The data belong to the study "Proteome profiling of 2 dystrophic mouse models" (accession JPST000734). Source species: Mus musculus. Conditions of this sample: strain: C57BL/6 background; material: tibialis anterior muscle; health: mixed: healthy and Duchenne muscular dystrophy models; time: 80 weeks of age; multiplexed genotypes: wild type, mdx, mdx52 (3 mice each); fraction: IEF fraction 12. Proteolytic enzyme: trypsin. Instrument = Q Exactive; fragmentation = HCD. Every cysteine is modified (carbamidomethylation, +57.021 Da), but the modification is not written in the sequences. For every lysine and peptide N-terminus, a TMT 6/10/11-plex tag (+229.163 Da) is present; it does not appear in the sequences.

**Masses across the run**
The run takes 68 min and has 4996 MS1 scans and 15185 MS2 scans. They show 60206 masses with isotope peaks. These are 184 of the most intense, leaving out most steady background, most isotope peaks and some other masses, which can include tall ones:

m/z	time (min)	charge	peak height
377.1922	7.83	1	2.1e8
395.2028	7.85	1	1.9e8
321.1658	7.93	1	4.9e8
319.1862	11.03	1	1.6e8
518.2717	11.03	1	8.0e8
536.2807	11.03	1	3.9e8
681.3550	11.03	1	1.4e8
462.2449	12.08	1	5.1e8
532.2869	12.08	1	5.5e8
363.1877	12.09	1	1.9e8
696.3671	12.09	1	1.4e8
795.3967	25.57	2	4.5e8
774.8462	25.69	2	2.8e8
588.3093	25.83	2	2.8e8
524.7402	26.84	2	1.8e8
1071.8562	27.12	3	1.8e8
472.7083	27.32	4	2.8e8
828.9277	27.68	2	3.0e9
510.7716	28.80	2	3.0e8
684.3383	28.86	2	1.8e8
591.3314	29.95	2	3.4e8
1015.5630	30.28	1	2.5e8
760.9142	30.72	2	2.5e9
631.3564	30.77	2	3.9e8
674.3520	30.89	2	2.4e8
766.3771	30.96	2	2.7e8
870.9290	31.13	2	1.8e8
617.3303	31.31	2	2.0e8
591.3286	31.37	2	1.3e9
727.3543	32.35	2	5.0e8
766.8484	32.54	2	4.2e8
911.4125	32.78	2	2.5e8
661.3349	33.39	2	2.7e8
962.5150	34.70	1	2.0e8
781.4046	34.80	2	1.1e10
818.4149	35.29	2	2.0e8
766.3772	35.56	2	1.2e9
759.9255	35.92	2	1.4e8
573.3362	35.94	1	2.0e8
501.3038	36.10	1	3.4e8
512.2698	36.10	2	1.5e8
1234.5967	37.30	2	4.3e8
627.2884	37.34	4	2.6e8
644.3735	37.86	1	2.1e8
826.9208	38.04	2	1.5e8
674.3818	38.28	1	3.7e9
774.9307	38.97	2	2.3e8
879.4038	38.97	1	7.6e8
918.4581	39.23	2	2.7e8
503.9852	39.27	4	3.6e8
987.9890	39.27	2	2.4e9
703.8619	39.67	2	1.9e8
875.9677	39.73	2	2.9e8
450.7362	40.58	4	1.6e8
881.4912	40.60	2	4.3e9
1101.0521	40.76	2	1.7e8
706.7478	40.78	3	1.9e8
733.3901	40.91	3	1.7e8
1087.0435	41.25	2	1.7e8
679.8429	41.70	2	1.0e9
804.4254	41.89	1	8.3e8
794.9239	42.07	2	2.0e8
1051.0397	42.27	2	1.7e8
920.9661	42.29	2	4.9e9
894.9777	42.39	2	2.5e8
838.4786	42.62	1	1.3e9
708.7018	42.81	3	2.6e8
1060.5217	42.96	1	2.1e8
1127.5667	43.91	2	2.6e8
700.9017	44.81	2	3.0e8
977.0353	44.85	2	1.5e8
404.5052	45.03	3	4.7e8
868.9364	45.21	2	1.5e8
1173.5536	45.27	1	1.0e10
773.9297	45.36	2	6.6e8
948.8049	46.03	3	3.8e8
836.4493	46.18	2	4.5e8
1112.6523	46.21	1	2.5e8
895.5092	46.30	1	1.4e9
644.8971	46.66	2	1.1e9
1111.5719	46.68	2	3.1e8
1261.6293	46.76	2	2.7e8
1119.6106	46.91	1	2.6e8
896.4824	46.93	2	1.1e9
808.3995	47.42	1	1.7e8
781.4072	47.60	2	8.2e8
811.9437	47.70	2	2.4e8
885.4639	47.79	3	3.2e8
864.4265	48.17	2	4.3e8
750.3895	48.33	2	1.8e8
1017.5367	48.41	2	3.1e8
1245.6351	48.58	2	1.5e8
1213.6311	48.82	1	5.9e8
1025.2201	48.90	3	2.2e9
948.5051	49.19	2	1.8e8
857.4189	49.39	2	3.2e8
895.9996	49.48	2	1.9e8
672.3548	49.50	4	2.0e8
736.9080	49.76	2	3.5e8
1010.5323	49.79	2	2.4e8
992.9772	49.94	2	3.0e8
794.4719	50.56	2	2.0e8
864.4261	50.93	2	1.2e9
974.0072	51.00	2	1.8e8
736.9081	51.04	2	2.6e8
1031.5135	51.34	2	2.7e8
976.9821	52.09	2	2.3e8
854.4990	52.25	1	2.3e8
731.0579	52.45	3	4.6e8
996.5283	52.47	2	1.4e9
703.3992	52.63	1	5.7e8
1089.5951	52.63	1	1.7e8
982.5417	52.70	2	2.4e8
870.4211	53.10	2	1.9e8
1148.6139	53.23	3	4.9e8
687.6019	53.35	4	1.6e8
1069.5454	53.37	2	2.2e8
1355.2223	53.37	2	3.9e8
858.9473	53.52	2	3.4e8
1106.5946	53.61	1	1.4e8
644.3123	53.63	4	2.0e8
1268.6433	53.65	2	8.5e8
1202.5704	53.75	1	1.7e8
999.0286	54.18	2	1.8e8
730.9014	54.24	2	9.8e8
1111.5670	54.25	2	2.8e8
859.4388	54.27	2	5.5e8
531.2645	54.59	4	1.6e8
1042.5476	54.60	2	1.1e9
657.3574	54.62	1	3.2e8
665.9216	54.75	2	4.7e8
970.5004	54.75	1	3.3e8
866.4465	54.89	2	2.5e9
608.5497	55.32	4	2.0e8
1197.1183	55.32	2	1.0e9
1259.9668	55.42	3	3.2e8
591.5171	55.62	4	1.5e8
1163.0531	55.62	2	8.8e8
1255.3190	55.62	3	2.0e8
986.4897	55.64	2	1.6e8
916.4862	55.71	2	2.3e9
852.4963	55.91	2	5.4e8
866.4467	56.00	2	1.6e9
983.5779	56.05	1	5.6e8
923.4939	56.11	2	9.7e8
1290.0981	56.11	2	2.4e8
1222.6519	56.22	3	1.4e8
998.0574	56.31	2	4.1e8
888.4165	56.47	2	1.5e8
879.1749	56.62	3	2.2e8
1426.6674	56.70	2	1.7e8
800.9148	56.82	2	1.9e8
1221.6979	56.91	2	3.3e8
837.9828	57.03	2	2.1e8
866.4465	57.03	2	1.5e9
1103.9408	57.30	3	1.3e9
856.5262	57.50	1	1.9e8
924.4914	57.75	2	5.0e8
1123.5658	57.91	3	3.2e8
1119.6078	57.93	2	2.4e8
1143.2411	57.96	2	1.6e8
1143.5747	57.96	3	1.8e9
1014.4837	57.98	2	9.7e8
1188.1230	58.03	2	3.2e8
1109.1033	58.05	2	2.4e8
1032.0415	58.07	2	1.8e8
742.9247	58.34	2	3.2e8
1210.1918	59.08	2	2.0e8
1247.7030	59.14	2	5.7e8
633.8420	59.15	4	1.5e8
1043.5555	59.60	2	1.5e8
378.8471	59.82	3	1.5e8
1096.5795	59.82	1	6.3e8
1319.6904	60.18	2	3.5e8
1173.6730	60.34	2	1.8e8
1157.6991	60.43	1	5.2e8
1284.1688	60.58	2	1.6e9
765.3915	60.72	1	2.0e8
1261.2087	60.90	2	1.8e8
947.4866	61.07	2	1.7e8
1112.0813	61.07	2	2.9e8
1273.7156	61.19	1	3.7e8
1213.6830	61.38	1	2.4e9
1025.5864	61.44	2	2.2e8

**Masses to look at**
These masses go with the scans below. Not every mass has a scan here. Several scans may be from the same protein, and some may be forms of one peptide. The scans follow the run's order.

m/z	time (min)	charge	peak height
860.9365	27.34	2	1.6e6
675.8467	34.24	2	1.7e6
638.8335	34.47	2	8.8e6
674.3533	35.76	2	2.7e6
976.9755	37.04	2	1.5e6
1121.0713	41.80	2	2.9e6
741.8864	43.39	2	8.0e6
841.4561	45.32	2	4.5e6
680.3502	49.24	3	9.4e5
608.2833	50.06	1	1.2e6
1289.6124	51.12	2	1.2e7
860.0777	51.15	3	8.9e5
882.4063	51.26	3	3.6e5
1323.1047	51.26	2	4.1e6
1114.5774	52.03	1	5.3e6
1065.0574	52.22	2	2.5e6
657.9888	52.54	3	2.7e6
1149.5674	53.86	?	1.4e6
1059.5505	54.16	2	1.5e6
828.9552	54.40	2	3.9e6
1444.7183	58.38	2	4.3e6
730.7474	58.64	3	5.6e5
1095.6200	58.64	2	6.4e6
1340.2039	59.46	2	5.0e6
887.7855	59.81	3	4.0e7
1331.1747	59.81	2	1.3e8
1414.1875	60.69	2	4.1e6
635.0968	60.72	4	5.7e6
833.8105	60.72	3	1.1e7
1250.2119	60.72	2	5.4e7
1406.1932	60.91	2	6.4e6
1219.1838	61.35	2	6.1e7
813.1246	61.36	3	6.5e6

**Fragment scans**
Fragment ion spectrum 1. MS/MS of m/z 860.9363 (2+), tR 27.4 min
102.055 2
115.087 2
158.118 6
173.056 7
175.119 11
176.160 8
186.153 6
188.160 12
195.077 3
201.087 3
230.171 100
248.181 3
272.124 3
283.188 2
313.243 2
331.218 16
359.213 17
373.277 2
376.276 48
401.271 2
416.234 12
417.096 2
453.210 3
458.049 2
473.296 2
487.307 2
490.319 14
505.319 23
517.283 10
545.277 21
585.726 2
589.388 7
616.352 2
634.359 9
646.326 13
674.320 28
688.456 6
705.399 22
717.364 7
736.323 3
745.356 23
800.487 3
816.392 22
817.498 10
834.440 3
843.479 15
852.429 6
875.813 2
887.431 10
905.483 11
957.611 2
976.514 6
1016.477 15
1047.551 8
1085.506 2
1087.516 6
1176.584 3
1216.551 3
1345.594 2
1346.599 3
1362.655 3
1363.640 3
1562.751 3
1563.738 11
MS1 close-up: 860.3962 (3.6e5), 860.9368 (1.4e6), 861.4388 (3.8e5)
Peak annotations: 376.276 y_1 +K; 505.319 y_2 +E; 634.359 y_3 +E; 705.399 y_4 +A; 834.440 y_5 +E; 905.483 y_6 +A; 976.514 y_7 +A; 1047.551 y_8 +A; 1176.584 y_9 +E; 1362.655 y_11 +GE; 359.213 b_1 +E; 416.234 b_2 +G; 545.277 b_3 +E; 674.320 b_4 +E; 745.356 b_5 +A; 816.392 b_6 +A; 887.431 b_7 +A; 1016.477 b_8 +E; 1087.516 b_9 +A; 1216.551 b_10 +E; 1345.594 b_11 +E; 487.307 y_2-H2O; 616.352 y_3-H2O; 331.218 a_1; 517.283 a_3; 646.326 a_4; 717.364 a_5; 852.429 precursor-NH3++; 201.087 internal-EA; 272.124 internal-EAA; 102.055 E immonium; 230.171 whole tag; 1346.599 b_11 13C
Candidates, best first:
1) EGEEAAAEAEEK, secure

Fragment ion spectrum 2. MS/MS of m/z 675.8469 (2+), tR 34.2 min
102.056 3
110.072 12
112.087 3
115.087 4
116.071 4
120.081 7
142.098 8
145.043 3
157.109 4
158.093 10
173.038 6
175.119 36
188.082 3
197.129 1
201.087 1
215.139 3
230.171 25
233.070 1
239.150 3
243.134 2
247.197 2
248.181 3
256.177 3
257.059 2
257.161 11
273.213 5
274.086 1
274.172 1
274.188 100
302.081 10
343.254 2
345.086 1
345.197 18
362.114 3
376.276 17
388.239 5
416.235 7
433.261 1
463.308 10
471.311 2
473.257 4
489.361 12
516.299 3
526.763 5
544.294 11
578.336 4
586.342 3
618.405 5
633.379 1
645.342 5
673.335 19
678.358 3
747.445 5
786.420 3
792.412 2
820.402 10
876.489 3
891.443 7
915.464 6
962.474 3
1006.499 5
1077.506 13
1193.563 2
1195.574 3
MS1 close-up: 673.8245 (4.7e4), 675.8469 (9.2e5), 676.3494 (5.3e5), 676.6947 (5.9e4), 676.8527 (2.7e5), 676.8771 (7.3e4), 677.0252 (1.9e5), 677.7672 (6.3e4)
Peak annotations: 175.119 y_1 +R; 274.188 y_2 +V; 678.358 y_6; 1006.499 y_9 +AQE; 345.197 b_1 +D; 416.235 b_2 +A; 544.294 b_3 +Q; 673.335 b_4 +E; 820.402 b_5 +F; 891.443 b_6 +A; 962.474 b_7 +A; 1077.506 b_8 +D; 157.109 y_1-H2O; 158.093 y_1-NH3; 256.177 y_2-H2O; 257.161 y_2-NH3; 388.239 a_2; 516.299 a_3; 645.342 a_4; 792.412 a_5; 102.056 E immonium; 112.087 R-NH3 immonium; 120.081 F immonium; 230.171 whole tag
Candidates, best first:
1) DAQEFAADVR, secure

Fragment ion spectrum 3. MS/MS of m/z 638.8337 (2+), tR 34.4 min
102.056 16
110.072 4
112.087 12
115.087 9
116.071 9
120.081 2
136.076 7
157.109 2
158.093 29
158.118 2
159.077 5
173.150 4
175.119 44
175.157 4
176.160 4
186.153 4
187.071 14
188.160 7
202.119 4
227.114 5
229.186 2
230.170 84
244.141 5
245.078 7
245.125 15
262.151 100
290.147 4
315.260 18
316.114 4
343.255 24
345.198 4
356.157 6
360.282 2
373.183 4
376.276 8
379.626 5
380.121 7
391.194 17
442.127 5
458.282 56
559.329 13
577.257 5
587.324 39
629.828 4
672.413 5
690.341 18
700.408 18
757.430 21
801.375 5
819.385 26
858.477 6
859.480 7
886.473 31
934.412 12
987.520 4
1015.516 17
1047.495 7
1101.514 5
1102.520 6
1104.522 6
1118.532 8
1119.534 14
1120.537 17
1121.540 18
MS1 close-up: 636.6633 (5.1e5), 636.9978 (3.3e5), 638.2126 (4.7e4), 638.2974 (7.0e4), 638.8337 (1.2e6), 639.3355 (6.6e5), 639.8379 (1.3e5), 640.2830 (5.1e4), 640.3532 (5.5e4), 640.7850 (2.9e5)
Peak annotations: 175.119 y_1 +R; 262.151 y_2 +S; 391.194 y_3 +E; 577.257 y_5 +GE; 690.341 y_6 +L; 819.385 y_7 +E; 934.412 y_8 +D; 343.255 b_1 +I; 458.282 b_2 +D; 587.324 b_3 +E; 700.408 b_4 +L; 757.430 b_5 +G; 886.473 b_6 +E; 1015.516 b_7 +E; 157.109 y_1-H2O; 158.093 y_1-NH3; 244.141 y_2-H2O; 245.125 y_2-NH3; 373.183 y_3-H2O; 801.375 y_7-H2O; 315.260 a_1; 559.329 a_3; 672.413 a_4; 858.477 a_6; 987.520 a_7; 629.828 precursor-H2O++; 159.077 internal-GE-CO; 187.071 internal-GE; 245.078 internal-DE; 316.114 internal-GEE; 102.056 E immonium; 112.087 R-NH3 immonium; 230.170 whole tag
Candidates, best first:
1) IDELGEESR, secure

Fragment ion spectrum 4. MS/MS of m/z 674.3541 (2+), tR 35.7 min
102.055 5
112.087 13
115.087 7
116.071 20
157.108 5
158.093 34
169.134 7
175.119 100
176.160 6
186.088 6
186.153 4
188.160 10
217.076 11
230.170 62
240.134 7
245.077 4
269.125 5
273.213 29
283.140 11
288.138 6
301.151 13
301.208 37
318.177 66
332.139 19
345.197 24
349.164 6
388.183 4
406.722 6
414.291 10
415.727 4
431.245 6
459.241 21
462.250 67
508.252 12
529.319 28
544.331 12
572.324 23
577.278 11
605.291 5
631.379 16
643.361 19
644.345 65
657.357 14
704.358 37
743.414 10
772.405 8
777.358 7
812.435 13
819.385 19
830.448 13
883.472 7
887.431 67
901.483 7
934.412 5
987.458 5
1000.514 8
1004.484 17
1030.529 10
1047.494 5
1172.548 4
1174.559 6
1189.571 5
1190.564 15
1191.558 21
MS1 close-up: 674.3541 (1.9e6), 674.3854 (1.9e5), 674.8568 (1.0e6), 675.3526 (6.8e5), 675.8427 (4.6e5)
Peak annotations: 175.119 y_1 +R; 318.177 y_2 +E[Methyl]; 605.291 y_5 +SAE; 704.358 y_6 +V; 819.385 y_7 +D; 934.412 y_8 +D; 1047.494 y_9 +L; 301.208 b_1 +A; 414.291 b_2 +L; 529.319 b_3 +D; 644.345 b_4 +D; 743.414 b_5 +V; 830.448 b_6 +S; 901.483 b_7 +A; 1030.529 b_8 +E; 157.108 y_1-H2O; 158.093 y_1-NH3; 301.151 y_2-NH3; 812.435 b_6-H2O; 883.472 b_7-H2O; 273.213 a_1; 102.055 E immonium; 112.087 R-NH3 immonium; 230.170 whole tag
Candidates, best first:
1) ALDDVSAEE[Methyl]R, probable

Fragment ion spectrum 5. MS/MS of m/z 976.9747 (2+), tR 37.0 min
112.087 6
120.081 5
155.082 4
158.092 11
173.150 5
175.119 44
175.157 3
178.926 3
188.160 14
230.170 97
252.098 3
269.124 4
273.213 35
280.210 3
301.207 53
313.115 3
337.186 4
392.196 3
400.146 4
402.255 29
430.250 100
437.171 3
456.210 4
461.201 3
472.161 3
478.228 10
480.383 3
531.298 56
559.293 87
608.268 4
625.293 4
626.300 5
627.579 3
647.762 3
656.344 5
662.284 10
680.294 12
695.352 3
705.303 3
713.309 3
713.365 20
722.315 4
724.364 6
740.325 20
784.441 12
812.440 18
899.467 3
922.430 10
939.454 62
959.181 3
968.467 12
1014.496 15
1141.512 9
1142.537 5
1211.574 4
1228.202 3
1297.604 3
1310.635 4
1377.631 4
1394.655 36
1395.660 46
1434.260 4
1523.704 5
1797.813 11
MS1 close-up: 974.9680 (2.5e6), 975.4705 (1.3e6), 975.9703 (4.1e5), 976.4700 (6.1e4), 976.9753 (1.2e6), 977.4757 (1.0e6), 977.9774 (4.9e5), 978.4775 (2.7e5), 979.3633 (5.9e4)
Peak annotations: 175.119 y_1 +R; 478.228 y_4 +SSE; 625.293 y_5 +F; 724.364 y_6 +V; 939.454 y_8 +QS; 1141.512 y_10 +SD; 1297.604 y_12 +GV; 1394.655 y_13 +P; 1523.704 y_14 +E; 301.207 b_1 +A; 430.250 b_2 +E; 559.293 b_3 +E; 656.344 b_4 +P; 713.365 b_5 +G; 812.440 b_6 +V; 899.467 b_7 +S; 1014.496 b_8 +D; 158.092 y_1-NH3; 461.201 y_4-NH3; 608.268 y_5-NH3; 922.430 y_8-NH3; 1377.631 y_13-NH3; 695.352 b_5-H2O; 1211.574 b_10-H2O; 1310.635 b_11-H2O; 273.213 a_1; 402.255 a_2; 531.298 a_3; 784.441 a_6; 968.467 precursor-NH3++; 155.082 internal-PG; 456.210 internal-PGVSD; 112.087 R-NH3 immonium; 120.081 F immonium; 230.170 whole tag; 1395.660 y_13 13C
Candidates, best first:
1) AEEPGVSDQSVFSSER, secure

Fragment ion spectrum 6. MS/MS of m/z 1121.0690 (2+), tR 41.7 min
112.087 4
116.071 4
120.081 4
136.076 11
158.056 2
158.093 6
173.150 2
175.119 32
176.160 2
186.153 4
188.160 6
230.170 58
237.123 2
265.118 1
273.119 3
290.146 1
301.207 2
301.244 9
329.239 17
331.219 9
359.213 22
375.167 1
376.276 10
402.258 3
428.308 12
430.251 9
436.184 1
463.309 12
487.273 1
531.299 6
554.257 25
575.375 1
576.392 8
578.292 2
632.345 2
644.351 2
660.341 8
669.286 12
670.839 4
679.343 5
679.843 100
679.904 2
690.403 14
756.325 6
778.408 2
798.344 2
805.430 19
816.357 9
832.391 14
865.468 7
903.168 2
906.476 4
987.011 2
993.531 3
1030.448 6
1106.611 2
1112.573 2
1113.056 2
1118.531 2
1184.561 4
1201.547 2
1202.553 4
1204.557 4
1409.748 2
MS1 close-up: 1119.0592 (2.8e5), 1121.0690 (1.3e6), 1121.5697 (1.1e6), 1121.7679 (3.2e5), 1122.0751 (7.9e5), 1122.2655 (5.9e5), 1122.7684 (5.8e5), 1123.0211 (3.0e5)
Peak annotations: 376.276 y_1 +K; 463.309 y_2 +S; 576.392 y_3 +L; 865.468 y_5 +CE; 993.531 y_6 +Q; 1106.611 y_7 +L; 1409.748 y_10 +TTT; 359.213 b_1 +E; 430.251 b_2 +A; 531.299 b_3 +T; 660.341 b_4 +E; 832.391 b_6 +GD; 331.219 a_1; 402.258 a_2; 632.345 a_4; 230.170 whole tag
Candidates, best first:
1) EATEGDTTTLQCELSK, secure

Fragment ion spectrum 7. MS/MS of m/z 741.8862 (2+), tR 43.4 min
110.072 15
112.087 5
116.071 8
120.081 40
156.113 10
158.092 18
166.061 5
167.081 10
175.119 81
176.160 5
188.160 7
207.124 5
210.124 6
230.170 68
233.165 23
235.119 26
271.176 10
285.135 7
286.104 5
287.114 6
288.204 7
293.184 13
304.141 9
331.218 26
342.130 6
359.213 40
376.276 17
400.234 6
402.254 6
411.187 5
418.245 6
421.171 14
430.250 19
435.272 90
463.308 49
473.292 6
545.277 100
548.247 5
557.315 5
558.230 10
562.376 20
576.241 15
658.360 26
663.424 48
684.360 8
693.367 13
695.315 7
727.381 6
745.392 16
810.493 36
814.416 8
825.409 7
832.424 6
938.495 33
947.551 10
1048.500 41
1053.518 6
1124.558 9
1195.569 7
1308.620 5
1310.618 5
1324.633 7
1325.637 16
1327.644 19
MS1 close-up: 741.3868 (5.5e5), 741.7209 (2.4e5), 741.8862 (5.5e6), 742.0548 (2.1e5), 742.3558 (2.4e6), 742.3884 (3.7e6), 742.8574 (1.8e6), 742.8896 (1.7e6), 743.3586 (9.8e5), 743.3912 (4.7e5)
Peak annotations: 175.119 y_1 +R; 288.204 y_2 +I; 435.272 y_3 +F; 825.409 y_7; 938.495 y_8 +I; 1053.518 y_9 +D; 1124.558 y_10 +A; 359.213 b_1 +E; 430.250 b_2 +A; 545.277 b_3 +D; 658.360 b_4 +I; 745.392 b_5 +S; 832.424 b_6 +S; 1048.500 b_8 +TD; 1195.569 b_9 +F; 158.092 y_1-NH3; 271.176 y_2-NH3; 418.245 y_3-NH3; 727.381 b_5-H2O; 814.416 b_6-H2O; 331.218 a_1; 402.254 a_2; 112.087 R-NH3 immonium; 120.081 F immonium; 230.170 whole tag
Candidates, best first:
1) EADISSTDFIR, secure

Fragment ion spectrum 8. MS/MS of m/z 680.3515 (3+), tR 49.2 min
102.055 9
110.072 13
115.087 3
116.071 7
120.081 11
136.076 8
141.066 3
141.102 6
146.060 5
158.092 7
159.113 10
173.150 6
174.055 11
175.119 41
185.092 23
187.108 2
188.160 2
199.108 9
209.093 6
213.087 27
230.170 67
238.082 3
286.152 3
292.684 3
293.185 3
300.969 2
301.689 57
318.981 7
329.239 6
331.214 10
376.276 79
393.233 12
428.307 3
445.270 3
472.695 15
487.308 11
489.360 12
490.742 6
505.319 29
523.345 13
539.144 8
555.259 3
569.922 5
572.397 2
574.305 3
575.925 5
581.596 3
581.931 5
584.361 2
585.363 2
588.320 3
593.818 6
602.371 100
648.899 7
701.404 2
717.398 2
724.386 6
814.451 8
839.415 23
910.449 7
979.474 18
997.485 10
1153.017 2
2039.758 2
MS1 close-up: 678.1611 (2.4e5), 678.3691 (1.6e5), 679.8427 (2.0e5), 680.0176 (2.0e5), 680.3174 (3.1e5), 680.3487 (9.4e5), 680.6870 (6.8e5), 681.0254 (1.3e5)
Peak annotations: 376.276 y_1 +K; 505.319 y_2 +E; 602.371 y_3 +P; 301.689 y_3++; 717.398 y_4 +D; 814.451 y_5 +P; 393.233 b_1 +Y; 724.386 b_3 +LW[Dioxidation]; 839.415 b_4 +D; 910.449 b_5 +A; 997.485 b_6 +S; 487.308 y_2-H2O; 584.361 y_3-H2O; 292.684 y_3-H2O++; 979.474 b_6-H2O; 159.113 internal-SV-CO; 185.092 internal-PD-CO; 187.108 internal-SV; 213.087 internal-PD; 102.055 E immonium; 136.076 Y immonium; 230.170 whole tag
Candidates, best first:
1) YLW[Dioxidation]DASVEPDPEK, probable

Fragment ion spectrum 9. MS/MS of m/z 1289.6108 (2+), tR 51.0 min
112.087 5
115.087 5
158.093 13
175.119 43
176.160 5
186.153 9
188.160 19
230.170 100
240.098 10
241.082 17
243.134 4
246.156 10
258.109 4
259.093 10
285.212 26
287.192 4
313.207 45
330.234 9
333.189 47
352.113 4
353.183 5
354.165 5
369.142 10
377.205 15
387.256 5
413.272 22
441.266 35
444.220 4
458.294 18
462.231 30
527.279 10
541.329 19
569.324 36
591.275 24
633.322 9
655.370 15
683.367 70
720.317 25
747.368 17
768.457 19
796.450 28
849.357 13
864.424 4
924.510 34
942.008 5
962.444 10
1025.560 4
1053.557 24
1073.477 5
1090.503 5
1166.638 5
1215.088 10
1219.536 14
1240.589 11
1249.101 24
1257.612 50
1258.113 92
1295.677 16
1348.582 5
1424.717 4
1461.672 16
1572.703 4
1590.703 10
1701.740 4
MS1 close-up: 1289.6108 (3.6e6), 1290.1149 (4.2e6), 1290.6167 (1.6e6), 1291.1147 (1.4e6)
Peak annotations: 175.119 y_1 +R; 246.156 y_2 +A; 333.189 y_3 +S; 462.231 y_4 +E; 591.275 y_5 +E; 720.317 y_6 +E; 849.357 y_7 +E; 962.444 y_8 +L; 1090.503 y_9 +Q; 1219.536 y_10 +E; 1348.582 y_11 +E; 1461.672 y_12 +L; 1590.703 y_13 +E; 377.205 b_1 +M[Oxidation]; 633.322 b_3 +QQ; 747.368 b_4 +N; 158.093 y_1-NH3; 444.220 y_4-H2O; 1073.477 y_9-NH3; 1572.703 y_13-H2O; 1701.740 y_14-NH3; 441.266 b_2-CH4SO; 569.324 b_3-CH4SO; 683.367 b_4-CH4SO; 796.450 b_5-CH4SO; 924.510 b_6-CH4SO; 1053.557 b_7-CH4SO; 1166.638 b_8-CH4SO; 1295.677 b_9-CH4SO; 1424.717 b_10-CH4SO; 1257.612 precursor-CH4SO++; 112.087 R-NH3 immonium; 230.170 whole tag; 1258.113 precursor-CH4SO++ 13C
Candidates, best first:
1) M[Oxidation]QQNIQELEEQLEEEESAR, secure

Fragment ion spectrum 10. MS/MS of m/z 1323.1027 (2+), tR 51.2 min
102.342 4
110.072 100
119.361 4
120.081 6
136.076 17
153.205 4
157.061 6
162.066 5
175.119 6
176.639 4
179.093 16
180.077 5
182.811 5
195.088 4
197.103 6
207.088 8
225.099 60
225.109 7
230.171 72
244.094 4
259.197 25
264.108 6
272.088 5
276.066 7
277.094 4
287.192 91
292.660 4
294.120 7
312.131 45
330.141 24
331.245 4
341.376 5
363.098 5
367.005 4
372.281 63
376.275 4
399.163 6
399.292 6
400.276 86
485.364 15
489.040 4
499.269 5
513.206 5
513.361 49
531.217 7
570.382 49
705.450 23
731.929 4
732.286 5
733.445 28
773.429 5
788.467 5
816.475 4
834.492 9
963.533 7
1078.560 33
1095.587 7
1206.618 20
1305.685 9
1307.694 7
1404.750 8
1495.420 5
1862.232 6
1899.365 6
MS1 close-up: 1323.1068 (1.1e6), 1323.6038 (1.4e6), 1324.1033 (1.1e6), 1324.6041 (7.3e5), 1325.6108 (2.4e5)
Peak annotations: 330.141 y_3 +HSS; 531.217 y_5 +NS; 732.286 y_7 +NS; 287.192 b_1 +G; 400.276 b_2 +I; 513.361 b_3 +L; 570.382 b_4 +G; 733.445 b_5 +Y; 834.492 b_6 +T; 963.533 b_7 +E; 1078.560 b_8 +D; 1206.618 b_9 +Q; 1305.685 b_10 +V; 1404.750 b_11 +V; 312.131 y_3-H2O; 399.163 y_4-H2O; 513.206 y_5-H2O; 816.475 b_6-H2O; 259.197 a_1; 372.281 a_2; 485.364 a_3; 705.450 a_5; 197.103 internal-SH-CO; 207.088 internal-SH-H2O; 225.099 internal-SH; 244.094 internal-DQ; 276.066 internal-CD; 363.098 internal-SCD; 110.072 H immonium; 120.081 F immonium; 136.076 Y immonium; 230.171 whole tag
Candidates, best first:
1) GILGYTEDQVVSCDFNSNSHSS, secure

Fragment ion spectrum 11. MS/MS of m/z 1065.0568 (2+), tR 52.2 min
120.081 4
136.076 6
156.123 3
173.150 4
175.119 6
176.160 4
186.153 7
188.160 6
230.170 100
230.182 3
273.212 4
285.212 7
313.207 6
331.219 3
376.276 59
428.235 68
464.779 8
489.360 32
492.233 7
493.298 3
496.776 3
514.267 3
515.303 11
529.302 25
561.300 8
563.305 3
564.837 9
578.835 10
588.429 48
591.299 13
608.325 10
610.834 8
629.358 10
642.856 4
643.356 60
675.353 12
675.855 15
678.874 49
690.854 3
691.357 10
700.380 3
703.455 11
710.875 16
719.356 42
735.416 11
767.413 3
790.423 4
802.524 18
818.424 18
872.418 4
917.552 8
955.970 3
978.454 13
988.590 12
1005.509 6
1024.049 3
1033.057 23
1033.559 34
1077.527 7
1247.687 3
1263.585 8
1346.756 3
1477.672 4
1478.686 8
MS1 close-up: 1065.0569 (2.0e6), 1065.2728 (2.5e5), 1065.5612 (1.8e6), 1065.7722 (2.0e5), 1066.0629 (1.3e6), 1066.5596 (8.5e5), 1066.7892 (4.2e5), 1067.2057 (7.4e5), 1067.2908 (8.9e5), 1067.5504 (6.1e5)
Peak annotations: 376.276 y_1 +K; 489.360 y_2 +L; 588.429 y_3 +V; 703.455 y_4 +D; 802.524 y_5 +V; 917.552 y_6 +D; 988.590 y_7 +A; 1247.687 y_9 +CV; 1346.756 y_10 +V; 492.233 b_2 +M[Oxidation]D; 428.235 b_2-CH4SO; 591.299 b_3-CH4SO; 719.356 b_4-CH4SO; 818.424 b_5-CH4SO; 978.454 b_6-CH4SO; 1077.527 b_7-CH4SO; 1263.585 b_9-CH4SO; 1033.057 precursor-CH4SO++; 136.076 Y immonium; 230.170 whole tag; 1033.559 precursor-CH4SO++ 13C
Candidates, best first:
1) M[Oxidation]DYQVCVADVDVLK, secure

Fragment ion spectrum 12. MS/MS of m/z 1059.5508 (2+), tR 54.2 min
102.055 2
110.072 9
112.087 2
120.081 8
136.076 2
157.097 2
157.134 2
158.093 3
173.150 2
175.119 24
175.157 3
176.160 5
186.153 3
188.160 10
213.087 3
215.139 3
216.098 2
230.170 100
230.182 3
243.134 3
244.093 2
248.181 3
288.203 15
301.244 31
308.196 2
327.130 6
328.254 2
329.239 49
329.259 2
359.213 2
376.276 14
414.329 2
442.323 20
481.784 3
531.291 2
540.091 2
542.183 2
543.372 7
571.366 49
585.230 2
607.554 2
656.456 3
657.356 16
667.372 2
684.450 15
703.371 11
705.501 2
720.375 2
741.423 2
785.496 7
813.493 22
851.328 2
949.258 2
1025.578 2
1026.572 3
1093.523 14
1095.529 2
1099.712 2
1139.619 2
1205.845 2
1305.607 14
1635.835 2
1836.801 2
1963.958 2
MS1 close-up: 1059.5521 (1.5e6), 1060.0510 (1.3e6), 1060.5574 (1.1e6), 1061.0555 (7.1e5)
Peak annotations: 175.119 y_1 +R; 288.203 y_2 +L; 531.291 y_4 +NE; 703.371 y_6 +AT; 1093.523 y_9 +NFE; 1305.607 y_11 +PD; 329.239 b_1 +V; 442.323 b_2 +L; 571.366 b_3 +E; 684.450 b_4 +L; 813.493 b_5 +E; 1025.578 b_7 +PD; 1139.619 b_8 +N; 158.093 y_1-NH3; 301.244 a_1; 414.329 a_2; 543.372 a_3; 656.456 a_4; 785.496 a_5; 213.087 internal-PD; 215.139 internal-LE-CO; 216.098 internal-TN; 243.134 internal-LE; 244.093 internal-NE; 327.130 internal-PDN; 102.055 E immonium; 112.087 R-NH3 immonium; 120.081 F immonium; 230.170 whole tag
Candidates, best first:
1) VLELEPDNFEATNELR, secure

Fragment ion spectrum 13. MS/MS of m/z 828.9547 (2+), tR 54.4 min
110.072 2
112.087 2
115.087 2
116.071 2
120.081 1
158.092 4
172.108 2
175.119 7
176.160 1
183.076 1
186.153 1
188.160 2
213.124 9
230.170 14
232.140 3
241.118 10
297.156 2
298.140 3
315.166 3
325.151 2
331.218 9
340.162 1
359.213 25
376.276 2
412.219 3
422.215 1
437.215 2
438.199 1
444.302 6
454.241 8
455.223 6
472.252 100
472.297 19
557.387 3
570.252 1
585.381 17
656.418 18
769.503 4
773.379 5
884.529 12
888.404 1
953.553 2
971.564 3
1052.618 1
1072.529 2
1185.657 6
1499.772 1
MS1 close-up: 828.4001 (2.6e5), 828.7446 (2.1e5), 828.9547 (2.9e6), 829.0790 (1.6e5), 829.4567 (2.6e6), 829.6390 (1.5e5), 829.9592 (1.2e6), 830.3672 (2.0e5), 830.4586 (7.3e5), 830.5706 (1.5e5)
Peak annotations: 175.119 y_1 +R; 232.140 y_2 +G; 472.252 y_4 +PE[Methyl]; 773.379 y_7 +SVD; 888.404 y_8 +D; 1072.529 y_10 +AL; 359.213 b_1 +E; 472.297 b_2 +L; 585.381 b_3 +L; 656.418 b_4 +A; 769.503 b_5 +L; 884.529 b_6 +D; 971.564 b_7 +S; 1185.657 b_9 +VD; 158.092 y_1-NH3; 454.241 y_4-H2O; 455.223 y_4-NH3; 570.252 y_5-NH3; 953.553 b_7-H2O; 1052.618 b_8-H2O; 331.218 a_1; 444.302 a_2; 557.387 a_3; 213.124 internal-PE[Methyl]-CO; 241.118 internal-PE[Methyl]; 298.140 internal-PE[Methyl]G; 112.087 R-NH3 immonium; 230.170 whole tag
Candidates, best first:
1) ELLALDSVDPE[Methyl]GR, probable

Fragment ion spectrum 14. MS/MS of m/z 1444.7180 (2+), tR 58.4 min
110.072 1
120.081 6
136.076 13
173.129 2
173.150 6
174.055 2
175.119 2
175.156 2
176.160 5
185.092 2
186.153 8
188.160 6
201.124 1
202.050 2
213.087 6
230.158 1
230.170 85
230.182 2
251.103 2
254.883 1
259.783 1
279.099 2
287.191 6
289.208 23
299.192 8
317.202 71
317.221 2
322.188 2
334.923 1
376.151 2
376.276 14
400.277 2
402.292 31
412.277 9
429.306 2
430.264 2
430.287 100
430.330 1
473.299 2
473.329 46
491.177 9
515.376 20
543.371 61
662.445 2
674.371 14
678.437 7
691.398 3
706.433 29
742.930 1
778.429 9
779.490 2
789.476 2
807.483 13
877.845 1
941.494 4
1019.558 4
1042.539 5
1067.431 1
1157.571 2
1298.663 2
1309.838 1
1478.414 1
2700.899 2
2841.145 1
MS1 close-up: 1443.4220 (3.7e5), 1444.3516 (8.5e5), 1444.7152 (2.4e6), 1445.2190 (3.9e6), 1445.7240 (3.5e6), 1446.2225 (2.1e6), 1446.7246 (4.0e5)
Peak annotations: 376.276 y_1 +K; 473.329 y_2 +P; 691.398 y_3 +W[Dioxidation]; 778.429 y_4 +S; 941.494 y_5 +Y; 1042.539 y_6 +T; 1157.571 y_7 +D; 317.202 b_1 +S; 430.287 b_2 +L; 543.371 b_3 +I; 706.433 b_4 +Y; 807.483 b_5 +T; 1019.558 b_7 +PD; 674.371 y_3-NH3; 412.277 b_2-H2O; 789.476 b_5-H2O; 289.208 a_1; 402.292 a_2; 515.376 a_3; 678.437 a_4; 779.490 a_5; 173.129 internal-SL-CO; 185.092 internal-PD-CO; 201.124 internal-SL; 213.087 internal-PD; 251.103 internal-YS; 279.099 internal-DY; 376.151 internal-PDY; 491.177 internal-PDYD; 120.081 F immonium; 136.076 Y immonium; 230.170 whole tag
Candidates, best first:
1) SLIYTPDYDSFSLDTYSW[Dioxidation]PK, probable

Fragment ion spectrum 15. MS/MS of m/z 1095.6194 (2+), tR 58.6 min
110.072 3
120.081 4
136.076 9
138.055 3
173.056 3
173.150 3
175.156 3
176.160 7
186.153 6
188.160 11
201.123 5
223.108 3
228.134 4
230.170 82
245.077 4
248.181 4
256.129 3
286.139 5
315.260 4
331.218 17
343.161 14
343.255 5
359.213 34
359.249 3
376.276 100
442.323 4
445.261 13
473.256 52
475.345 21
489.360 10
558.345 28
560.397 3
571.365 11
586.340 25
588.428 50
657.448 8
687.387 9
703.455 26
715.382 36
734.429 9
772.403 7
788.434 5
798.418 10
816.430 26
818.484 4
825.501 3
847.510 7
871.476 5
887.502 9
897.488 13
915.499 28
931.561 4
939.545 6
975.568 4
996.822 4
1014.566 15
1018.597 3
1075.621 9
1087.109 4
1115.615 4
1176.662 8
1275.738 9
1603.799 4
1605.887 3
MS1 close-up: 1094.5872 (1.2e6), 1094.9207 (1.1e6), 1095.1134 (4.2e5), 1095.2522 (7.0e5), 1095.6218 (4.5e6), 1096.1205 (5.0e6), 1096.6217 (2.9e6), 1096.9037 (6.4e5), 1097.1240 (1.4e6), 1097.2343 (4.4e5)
Peak annotations: 376.276 y_1 +K; 475.345 y_2 +V; 588.428 y_3 +L; 703.455 y_4 +D; 818.484 y_5 +D; 931.561 y_6 +L; 1018.597 y_7 +S; 1075.621 y_8 +G; 1176.662 y_9 +T; 1275.738 y_10 +V; 359.213 b_1 +E; 473.256 b_2 +N; 586.340 b_3 +I; 715.382 b_4 +E; 816.430 b_5 +T; 915.499 b_6 +V; 1014.566 b_7 +V; 1115.615 b_8 +T; 359.249 y_1-NH3; 798.418 b_5-H2O; 897.488 b_6-H2O; 331.218 a_1; 445.261 a_2; 558.345 a_3; 687.387 a_4; 788.434 a_5; 887.502 a_6; 1087.109 precursor-NH3++; 201.123 internal-TV; 228.134 internal-NI; 230.170 whole tag
Candidates, best first:
1) ENIETVVTGSLDDLVK, secure

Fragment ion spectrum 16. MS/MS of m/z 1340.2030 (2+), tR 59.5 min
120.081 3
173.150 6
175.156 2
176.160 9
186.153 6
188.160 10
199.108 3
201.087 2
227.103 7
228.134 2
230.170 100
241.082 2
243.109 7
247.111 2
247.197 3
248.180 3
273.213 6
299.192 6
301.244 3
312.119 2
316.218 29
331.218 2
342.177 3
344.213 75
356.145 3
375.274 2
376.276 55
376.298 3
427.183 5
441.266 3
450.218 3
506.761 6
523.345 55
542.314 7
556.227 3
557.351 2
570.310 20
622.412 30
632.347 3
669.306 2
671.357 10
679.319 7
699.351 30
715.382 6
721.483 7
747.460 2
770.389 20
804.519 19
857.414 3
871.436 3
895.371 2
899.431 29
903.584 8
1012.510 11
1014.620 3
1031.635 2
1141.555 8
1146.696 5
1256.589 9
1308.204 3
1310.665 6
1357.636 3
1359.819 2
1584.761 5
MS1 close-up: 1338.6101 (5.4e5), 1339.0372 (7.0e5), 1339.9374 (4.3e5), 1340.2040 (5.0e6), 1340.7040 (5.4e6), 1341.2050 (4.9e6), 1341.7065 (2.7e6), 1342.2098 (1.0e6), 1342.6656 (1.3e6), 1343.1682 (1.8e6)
Peak annotations: 376.276 y_1 +K; 523.345 y_2 +F; 622.412 y_3 +V; 721.483 y_4 +V; 344.213 b_1 +N; 441.266 b_2 +P; 570.310 b_3 +E; 699.351 b_4 +E; 770.389 b_5 +A; 899.431 b_6 +E; 1012.510 b_7 +L; 1141.555 b_8 +E; 1256.589 b_9 +D; 1357.636 b_10 +T; 1584.761 b_12 +LN; 804.519 y_5-CH4SO; 903.584 y_6-CH4SO; 1359.819 y_10-CH4SO; 316.218 a_1; 542.314 a_3; 671.357 a_4; 871.436 a_6; 1308.204 precursor-CH4SO++; 199.108 internal-PE-CO; 201.087 internal-EA; 227.103 internal-PE; 228.134 internal-LN; 243.109 internal-NQ; 247.111 internal-VM[Oxidation]; 342.177 internal-NQV; 356.145 internal-PEE; 427.183 internal-PEEA; 556.227 internal-PEEAE; 669.306 internal-PEEAEL; 120.081 F immonium; 230.170 whole tag
Candidates, best first:
1) NPEEAELEDTLNQVM[Oxidation]VVFK, secure

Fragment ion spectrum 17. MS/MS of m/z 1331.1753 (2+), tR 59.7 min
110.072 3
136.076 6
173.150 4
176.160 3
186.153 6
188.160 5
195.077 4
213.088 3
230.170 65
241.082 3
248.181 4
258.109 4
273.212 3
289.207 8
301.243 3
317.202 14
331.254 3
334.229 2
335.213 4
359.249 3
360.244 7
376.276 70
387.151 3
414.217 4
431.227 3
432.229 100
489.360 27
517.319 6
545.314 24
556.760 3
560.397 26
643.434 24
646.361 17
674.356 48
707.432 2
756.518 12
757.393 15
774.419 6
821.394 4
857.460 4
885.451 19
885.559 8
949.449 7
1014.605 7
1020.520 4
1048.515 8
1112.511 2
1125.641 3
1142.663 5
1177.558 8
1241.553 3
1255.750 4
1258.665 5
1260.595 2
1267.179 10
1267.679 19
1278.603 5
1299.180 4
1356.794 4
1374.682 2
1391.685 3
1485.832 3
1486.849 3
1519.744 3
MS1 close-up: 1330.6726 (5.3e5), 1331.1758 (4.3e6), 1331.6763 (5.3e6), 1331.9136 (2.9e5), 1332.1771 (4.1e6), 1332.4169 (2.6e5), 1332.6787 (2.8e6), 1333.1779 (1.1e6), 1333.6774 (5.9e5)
Peak annotations: 376.276 y_1 +K; 489.360 y_2 +L; 560.397 y_3 +A; 707.432 y_4 +M[Oxidation]; 317.202 b_1 +S; 432.229 b_2 +D; 545.314 b_3 +L; 674.356 b_4 +E; 821.394 b_5 +M[Oxidation]; 949.449 b_6 +Q; 1112.511 b_7 +Y; 1241.553 b_8 +E; 359.249 y_1-NH3; 643.434 y_4-CH4SO; 756.518 y_5-CH4SO; 885.559 y_6-CH4SO; 1014.605 y_7-CH4SO; 1142.663 y_8-CH4SO; 1255.750 y_9-CH4SO; 1356.794 y_10-CH4SO; 1485.832 y_11-CH4SO; 414.217 b_2-H2O; 757.393 b_5-CH4SO; 885.451 b_6-CH4SO; 1048.515 b_7-CH4SO; 1177.558 b_8-CH4SO; 1278.603 b_9-CH4SO; 1391.685 b_10-CH4SO; 1519.744 b_11-CH4SO; 289.207 a_1; 517.319 a_3; 646.361 a_4; 1299.180 precursor-CH4SO++; 258.109 internal-QE; 387.151 internal-QEE; 136.076 Y immonium; 230.170 whole tag
Candidates, best first:
1) SDLEM[Oxidation]QYETLQEELM[Oxidation]ALK, secure

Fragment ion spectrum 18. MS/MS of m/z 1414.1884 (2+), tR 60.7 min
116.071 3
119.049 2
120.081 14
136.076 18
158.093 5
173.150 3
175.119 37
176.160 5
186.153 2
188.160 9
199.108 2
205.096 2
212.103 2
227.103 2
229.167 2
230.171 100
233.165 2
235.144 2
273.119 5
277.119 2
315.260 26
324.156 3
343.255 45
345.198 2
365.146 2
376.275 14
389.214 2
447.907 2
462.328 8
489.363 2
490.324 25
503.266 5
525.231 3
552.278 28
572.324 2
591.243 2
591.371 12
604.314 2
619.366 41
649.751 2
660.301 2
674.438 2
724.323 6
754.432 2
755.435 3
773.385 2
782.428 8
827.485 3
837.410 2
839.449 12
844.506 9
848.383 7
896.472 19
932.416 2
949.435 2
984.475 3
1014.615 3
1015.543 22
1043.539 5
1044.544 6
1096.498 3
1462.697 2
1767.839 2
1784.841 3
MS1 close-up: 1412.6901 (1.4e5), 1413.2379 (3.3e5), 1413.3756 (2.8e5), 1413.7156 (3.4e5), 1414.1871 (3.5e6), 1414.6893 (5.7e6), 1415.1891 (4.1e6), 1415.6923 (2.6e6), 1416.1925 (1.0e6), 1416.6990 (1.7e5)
Peak annotations: 175.119 y_1 +R; 389.214 y_3 +VD; 552.278 y_4 +Y; 724.323 y_6 +GD; 837.410 y_7 +L; 984.475 y_8 +F; 1784.841 y_15; 343.255 b_1 +L; 490.324 b_2 +F; 619.366 b_3 +E; 782.428 b_4 +Y; 839.449 b_5 +G; 896.472 b_6 +G; 1043.539 b_7 +F; 158.093 y_1-NH3; 273.119 y_2-NH3; 1096.498 y_19-NH3++; 315.260 a_1; 462.328 a_2; 591.371 a_3; 754.432 a_4; 1015.543 a_7; 199.108 internal-PE-CO; 205.096 internal-GF; 227.103 internal-PE; 277.119 internal-FE; 324.156 internal-PPE; 365.146 internal-SNY; 525.231 internal-PPESN; 591.243 internal-PESNY; 120.081 F immonium; 136.076 Y immonium; 230.171 whole tag; 1044.544 b_7 13C
Candidates, best first:
1) LFEYGGFPPESNYLFLGDYVDR, probable

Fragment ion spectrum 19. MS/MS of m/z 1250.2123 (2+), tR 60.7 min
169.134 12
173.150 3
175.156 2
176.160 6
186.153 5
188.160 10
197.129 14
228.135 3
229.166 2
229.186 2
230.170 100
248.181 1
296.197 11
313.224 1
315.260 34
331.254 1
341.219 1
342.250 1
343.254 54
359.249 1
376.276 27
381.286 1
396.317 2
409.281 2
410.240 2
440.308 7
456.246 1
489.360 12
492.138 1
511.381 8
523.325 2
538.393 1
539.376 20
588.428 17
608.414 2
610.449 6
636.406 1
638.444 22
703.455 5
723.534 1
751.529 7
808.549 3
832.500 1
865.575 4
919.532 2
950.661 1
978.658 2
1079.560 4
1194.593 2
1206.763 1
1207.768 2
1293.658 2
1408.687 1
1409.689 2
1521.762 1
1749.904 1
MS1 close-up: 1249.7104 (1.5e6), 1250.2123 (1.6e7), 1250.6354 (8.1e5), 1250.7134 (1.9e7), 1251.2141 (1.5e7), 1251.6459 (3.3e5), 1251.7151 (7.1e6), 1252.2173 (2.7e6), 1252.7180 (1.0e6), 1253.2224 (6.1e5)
Peak annotations: 376.276 y_1 +K; 489.360 y_2 +I; 588.428 y_3 +V; 703.455 y_4 +D; 832.500 y_5 +E; 919.532 y_6 +S; 1079.560 y_7 +C; 1194.593 y_8 +D; 1293.658 y_9 +V; 1408.687 y_10 +D; 1521.762 y_11 +L; 343.254 b_1 +L; 440.308 b_2 +P; 539.376 b_3 +V; 638.444 b_4 +V; 751.529 b_5 +I; 808.549 b_6 +G; 865.575 b_7 +G; 978.658 b_8 +L; 1206.763 b_10 +LD; 359.249 y_1-NH3; 315.260 a_1; 511.381 a_3; 610.449 a_4; 723.534 a_5; 950.661 a_8; 169.134 internal-PV-CO; 197.129 internal-PV; 228.135 internal-IGG; 296.197 internal-PVV; 341.219 internal-IGGL; 409.281 internal-PVVI; 492.138 internal-DCSE; 523.325 internal-PVVIGG; 230.170 whole tag; 1207.768 b_10 13C; 1409.689 y_10 13C
Candidates, best first:
1) LPVVIGGLLDVDCSEDVIK, secure

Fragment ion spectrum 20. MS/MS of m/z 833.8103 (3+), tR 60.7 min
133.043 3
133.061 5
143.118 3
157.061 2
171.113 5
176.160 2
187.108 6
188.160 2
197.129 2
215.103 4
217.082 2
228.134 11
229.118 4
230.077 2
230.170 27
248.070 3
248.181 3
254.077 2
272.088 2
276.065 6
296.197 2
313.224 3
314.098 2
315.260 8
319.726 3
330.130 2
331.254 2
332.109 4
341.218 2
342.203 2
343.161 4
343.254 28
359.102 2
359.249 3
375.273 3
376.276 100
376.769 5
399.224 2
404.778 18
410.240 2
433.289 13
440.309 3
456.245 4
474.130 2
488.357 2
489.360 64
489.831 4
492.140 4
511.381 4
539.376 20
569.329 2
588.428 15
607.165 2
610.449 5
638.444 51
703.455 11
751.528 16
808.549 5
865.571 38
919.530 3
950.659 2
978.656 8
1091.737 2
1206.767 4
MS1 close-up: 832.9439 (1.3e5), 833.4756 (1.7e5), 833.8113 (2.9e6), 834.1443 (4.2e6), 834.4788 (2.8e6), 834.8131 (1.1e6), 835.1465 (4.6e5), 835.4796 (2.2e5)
The same neutral mass as scan 19, at another charge and at about the same time. Recurring here: that scan's b_7, b_8, b_10, y_1, y_2, y_3, y_4 and y_6.
Peak annotations: 376.276 y_1 +K; 489.360 y_2 +I; 588.428 y_3 +V; 703.455 y_4 +D; 919.530 y_6 +SE; 343.254 b_1 +L; 440.309 b_2 +P; 539.376 b_3 +V; 638.444 b_4 +V; 751.528 b_5 +I; 808.549 b_6 +G; 865.571 b_7 +G; 978.656 b_8 +L; 1091.737 b_9 +L; 1206.767 b_10 +D; 359.249 y_1-NH3; 315.260 a_1; 511.381 a_3; 610.449 a_4; 950.659 a_8; 143.118 internal-IG-CO; 171.113 internal-IG; 187.108 internal-DV-CO; 197.129 internal-PV; 215.103 internal-DV; 217.082 internal-SE; 228.134 internal-IGG; 229.118 internal-LD; 248.070 internal-CS; 276.065 internal-DC; 296.197 internal-PVV; 314.098 internal-SED-H2O; 330.130 internal-DVD; 332.109 internal-SED; 341.218 internal-IGGL; 342.203 internal-LLD; 399.224 internal-GLLD; 492.140 internal-DCSE; 133.043 C(cam) immonium; 230.170 whole tag
Candidates, best first:
1) LPVVIGGLLDVDCSEDVIK, secure

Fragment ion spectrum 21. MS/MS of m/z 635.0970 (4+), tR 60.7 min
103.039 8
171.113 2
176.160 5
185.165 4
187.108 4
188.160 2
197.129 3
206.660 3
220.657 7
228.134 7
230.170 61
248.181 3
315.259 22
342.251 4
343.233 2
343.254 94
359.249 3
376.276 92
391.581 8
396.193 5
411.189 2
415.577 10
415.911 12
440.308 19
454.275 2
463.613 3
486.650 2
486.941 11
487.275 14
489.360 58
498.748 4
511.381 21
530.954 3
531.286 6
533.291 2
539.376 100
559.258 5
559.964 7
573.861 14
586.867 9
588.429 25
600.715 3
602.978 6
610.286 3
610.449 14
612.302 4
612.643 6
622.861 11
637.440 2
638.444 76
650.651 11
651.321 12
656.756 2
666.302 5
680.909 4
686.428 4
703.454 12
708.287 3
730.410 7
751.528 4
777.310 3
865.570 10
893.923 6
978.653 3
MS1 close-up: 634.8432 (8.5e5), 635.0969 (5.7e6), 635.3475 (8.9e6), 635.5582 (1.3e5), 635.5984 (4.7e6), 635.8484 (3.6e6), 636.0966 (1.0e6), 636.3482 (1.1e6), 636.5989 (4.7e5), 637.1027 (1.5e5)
Peak annotations: no assignments
Candidates, best first: unassigned

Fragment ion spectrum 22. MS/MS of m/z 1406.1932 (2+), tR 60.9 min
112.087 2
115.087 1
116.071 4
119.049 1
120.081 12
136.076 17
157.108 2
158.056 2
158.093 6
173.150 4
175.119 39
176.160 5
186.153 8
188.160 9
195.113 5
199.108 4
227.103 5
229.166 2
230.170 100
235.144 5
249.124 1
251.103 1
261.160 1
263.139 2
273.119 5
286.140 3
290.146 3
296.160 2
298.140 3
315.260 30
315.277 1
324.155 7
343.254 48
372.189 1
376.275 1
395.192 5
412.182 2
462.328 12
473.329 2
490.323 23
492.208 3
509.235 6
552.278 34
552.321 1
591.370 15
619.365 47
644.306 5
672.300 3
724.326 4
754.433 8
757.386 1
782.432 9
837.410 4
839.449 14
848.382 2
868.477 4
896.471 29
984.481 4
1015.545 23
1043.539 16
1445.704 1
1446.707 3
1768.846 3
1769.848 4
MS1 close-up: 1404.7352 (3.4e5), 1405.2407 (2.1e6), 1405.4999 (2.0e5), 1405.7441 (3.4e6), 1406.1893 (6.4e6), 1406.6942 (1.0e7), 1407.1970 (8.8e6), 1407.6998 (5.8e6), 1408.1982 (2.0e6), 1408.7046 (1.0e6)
Peak annotations: 175.119 y_1 +R; 290.146 y_2 +D; 552.278 y_4 +YV; 724.326 y_6 +GD; 837.410 y_7 +L; 984.481 y_8 +F; 1445.704 y_12; 1768.846 y_15 +PPE; 343.254 b_1 +L; 490.323 b_2 +F; 619.365 b_3 +E; 782.432 b_4 +Y; 839.449 b_5 +G; 896.471 b_6 +G; 1043.539 b_7 +F; 157.108 y_1-H2O; 158.093 y_1-NH3; 273.119 y_2-NH3; 372.189 y_3-NH3; 315.260 a_1; 462.328 a_2; 591.370 a_3; 754.433 a_4; 868.477 a_6; 1015.545 a_7; 195.113 internal-PP; 199.108 internal-PE-CO; 227.103 internal-PE; 235.144 internal-YV-CO; 261.160 internal-LF; 263.139 internal-YV; 286.140 internal-LGD; 298.140 internal-PEA; 324.155 internal-PPE; 395.192 internal-PPEA; 412.182 internal-PEAN; 509.235 internal-PPEAN; 672.300 internal-PPEANY; 112.087 R-NH3 immonium; 120.081 F immonium; 136.076 Y immonium; 230.170 whole tag; 1769.848 y_15 13C
Candidates, best first:
1) LFEYGGFPPEANYLFLGDYVDR, secure

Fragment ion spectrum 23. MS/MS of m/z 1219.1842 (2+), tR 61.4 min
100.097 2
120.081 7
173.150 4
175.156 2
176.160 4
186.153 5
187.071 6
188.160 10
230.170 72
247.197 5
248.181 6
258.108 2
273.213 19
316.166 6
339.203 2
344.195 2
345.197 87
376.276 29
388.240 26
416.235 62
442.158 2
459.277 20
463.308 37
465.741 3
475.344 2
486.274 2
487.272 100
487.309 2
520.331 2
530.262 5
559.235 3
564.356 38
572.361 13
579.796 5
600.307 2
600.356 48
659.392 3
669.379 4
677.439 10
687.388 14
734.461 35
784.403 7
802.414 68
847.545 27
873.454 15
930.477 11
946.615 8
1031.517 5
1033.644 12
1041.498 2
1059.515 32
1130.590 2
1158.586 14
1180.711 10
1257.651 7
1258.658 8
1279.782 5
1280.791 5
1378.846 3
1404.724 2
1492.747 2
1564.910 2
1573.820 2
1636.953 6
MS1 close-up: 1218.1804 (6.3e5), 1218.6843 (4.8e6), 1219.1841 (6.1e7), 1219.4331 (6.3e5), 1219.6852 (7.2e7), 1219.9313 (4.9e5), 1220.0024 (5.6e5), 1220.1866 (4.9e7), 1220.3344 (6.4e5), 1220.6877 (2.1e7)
Peak annotations: 376.276 y_1 +K; 463.308 y_2 +S; 564.356 y_3 +T; 677.439 y_4 +L; 734.461 y_5 +G; 847.545 y_6 +L; 946.615 y_7 +V; 1033.644 y_8 +S; 1180.711 y_9 +F; 1279.782 y_10 +V; 1378.846 y_11 +V; 1564.910 y_13 +GE; 345.197 b_1 +D; 416.235 b_2 +A; 487.272 b_3 +A; 600.356 b_4 +L; 687.388 b_5 +S; 802.414 b_6 +D; 873.454 b_7 +A; 930.477 b_8 +G; 1059.515 b_9 +E; 1158.586 b_10 +V; 1257.651 b_11 +V; 1404.724 b_12 +F; 669.379 b_5-H2O; 784.403 b_6-H2O; 1041.498 b_9-H2O; 388.240 a_2; 459.277 a_3; 572.361 a_4; 659.392 a_5; 1031.517 a_9; 1130.590 a_10; 187.071 internal-DA; 258.108 internal-AGE; 120.081 F immonium; 230.170 whole tag; 1258.658 b_11 13C; 1280.791 y_10 13C
Candidates, best first:
1) DAALSDAGEVVFSVLGLTSK, secure

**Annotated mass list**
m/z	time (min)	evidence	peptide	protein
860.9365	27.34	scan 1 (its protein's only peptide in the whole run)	EGEEAAAEAEEK	Flii (rests on one peptide)
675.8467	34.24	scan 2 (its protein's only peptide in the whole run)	DAQEFAADVR	Brd2 (rests on one peptide)
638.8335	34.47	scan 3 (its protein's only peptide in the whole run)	IDELGEESR	Xirp2 (rests on one peptide)
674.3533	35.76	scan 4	ALDDVSAEE[Methyl]R	Obscn
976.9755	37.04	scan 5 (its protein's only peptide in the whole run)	AEEPGVSDQSVFSSER	Tmpo (rests on one peptide)
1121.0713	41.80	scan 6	EATEGDTTTLQCELSK	Obscn
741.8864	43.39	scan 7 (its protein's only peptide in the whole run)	EADISSTDFIR	Mars2 (rests on one peptide)
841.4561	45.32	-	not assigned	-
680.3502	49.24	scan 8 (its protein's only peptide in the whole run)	YLW[Dioxidation]DASVEPDPEK	Ndufb7 (rests on one peptide)
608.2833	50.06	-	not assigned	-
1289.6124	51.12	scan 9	M[Oxidation]QQNIQELEEQLEEEESAR	Myh9
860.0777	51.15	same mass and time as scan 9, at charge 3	M[Oxidation]QQNIQELEEQLEEEESAR	Myh9
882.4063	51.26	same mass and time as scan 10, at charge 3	GILGYTEDQVVSCDFNSNSHSS	Gapdh
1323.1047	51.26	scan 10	GILGYTEDQVVSCDFNSNSHSS	Gapdh
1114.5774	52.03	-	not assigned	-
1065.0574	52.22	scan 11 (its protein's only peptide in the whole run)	M[Oxidation]DYQVCVADVDVLK	Thnsl1 (rests on one peptide)
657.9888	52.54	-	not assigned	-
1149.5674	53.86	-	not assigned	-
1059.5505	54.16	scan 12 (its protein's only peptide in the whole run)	VLELEPDNFEATNELR	Rpap3 (rests on one peptide)
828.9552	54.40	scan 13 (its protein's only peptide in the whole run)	ELLALDSVDPE[Methyl]GR	Bag3 (rests on one peptide)
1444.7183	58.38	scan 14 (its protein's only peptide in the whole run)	SLIYTPDYDSFSLDTYSW[Dioxidation]PK	Me3 (rests on one peptide)
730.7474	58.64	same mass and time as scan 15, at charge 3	ENIETVVTGSLDDLVK	Skic8
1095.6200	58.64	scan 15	ENIETVVTGSLDDLVK	Skic8
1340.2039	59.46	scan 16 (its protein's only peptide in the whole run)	NPEEAELEDTLNQVM[Oxidation]VVFK	Cul1 (rests on one peptide)
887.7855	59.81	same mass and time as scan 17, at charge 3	SDLEM[Oxidation]QYETLQEELM[Oxidation]ALK	KRT9 of Homo sapiens (or a close relative), a contaminant
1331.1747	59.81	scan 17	SDLEM[Oxidation]QYETLQEELM[Oxidation]ALK	KRT9 of Homo sapiens (or a close relative), a contaminant
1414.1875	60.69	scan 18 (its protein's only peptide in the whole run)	LFEYGGFPPESNYLFLGDYVDR	Ppp1ca (or a close relative) (rests on one peptide)
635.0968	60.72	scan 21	not assigned	-
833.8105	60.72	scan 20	LPVVIGGLLDVDCSEDVIK	Cltc
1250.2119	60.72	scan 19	LPVVIGGLLDVDCSEDVIK	Cltc
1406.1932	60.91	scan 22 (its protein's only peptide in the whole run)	LFEYGGFPPEANYLFLGDYVDR	Ppp1cb (rests on one peptide)
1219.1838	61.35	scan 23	DAALSDAGEVVFSVLGLTSK	Obscn
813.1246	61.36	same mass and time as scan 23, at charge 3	DAALSDAGEVVFSVLGLTSK	Obscn

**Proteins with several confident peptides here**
- Scans 4, 6 and 23: 3 peptides of Obscurin (Obscn, A2AAJ9). These scans cover residues 3084-3093, 3230-3249 and 3804-3819 of its 8886 residues.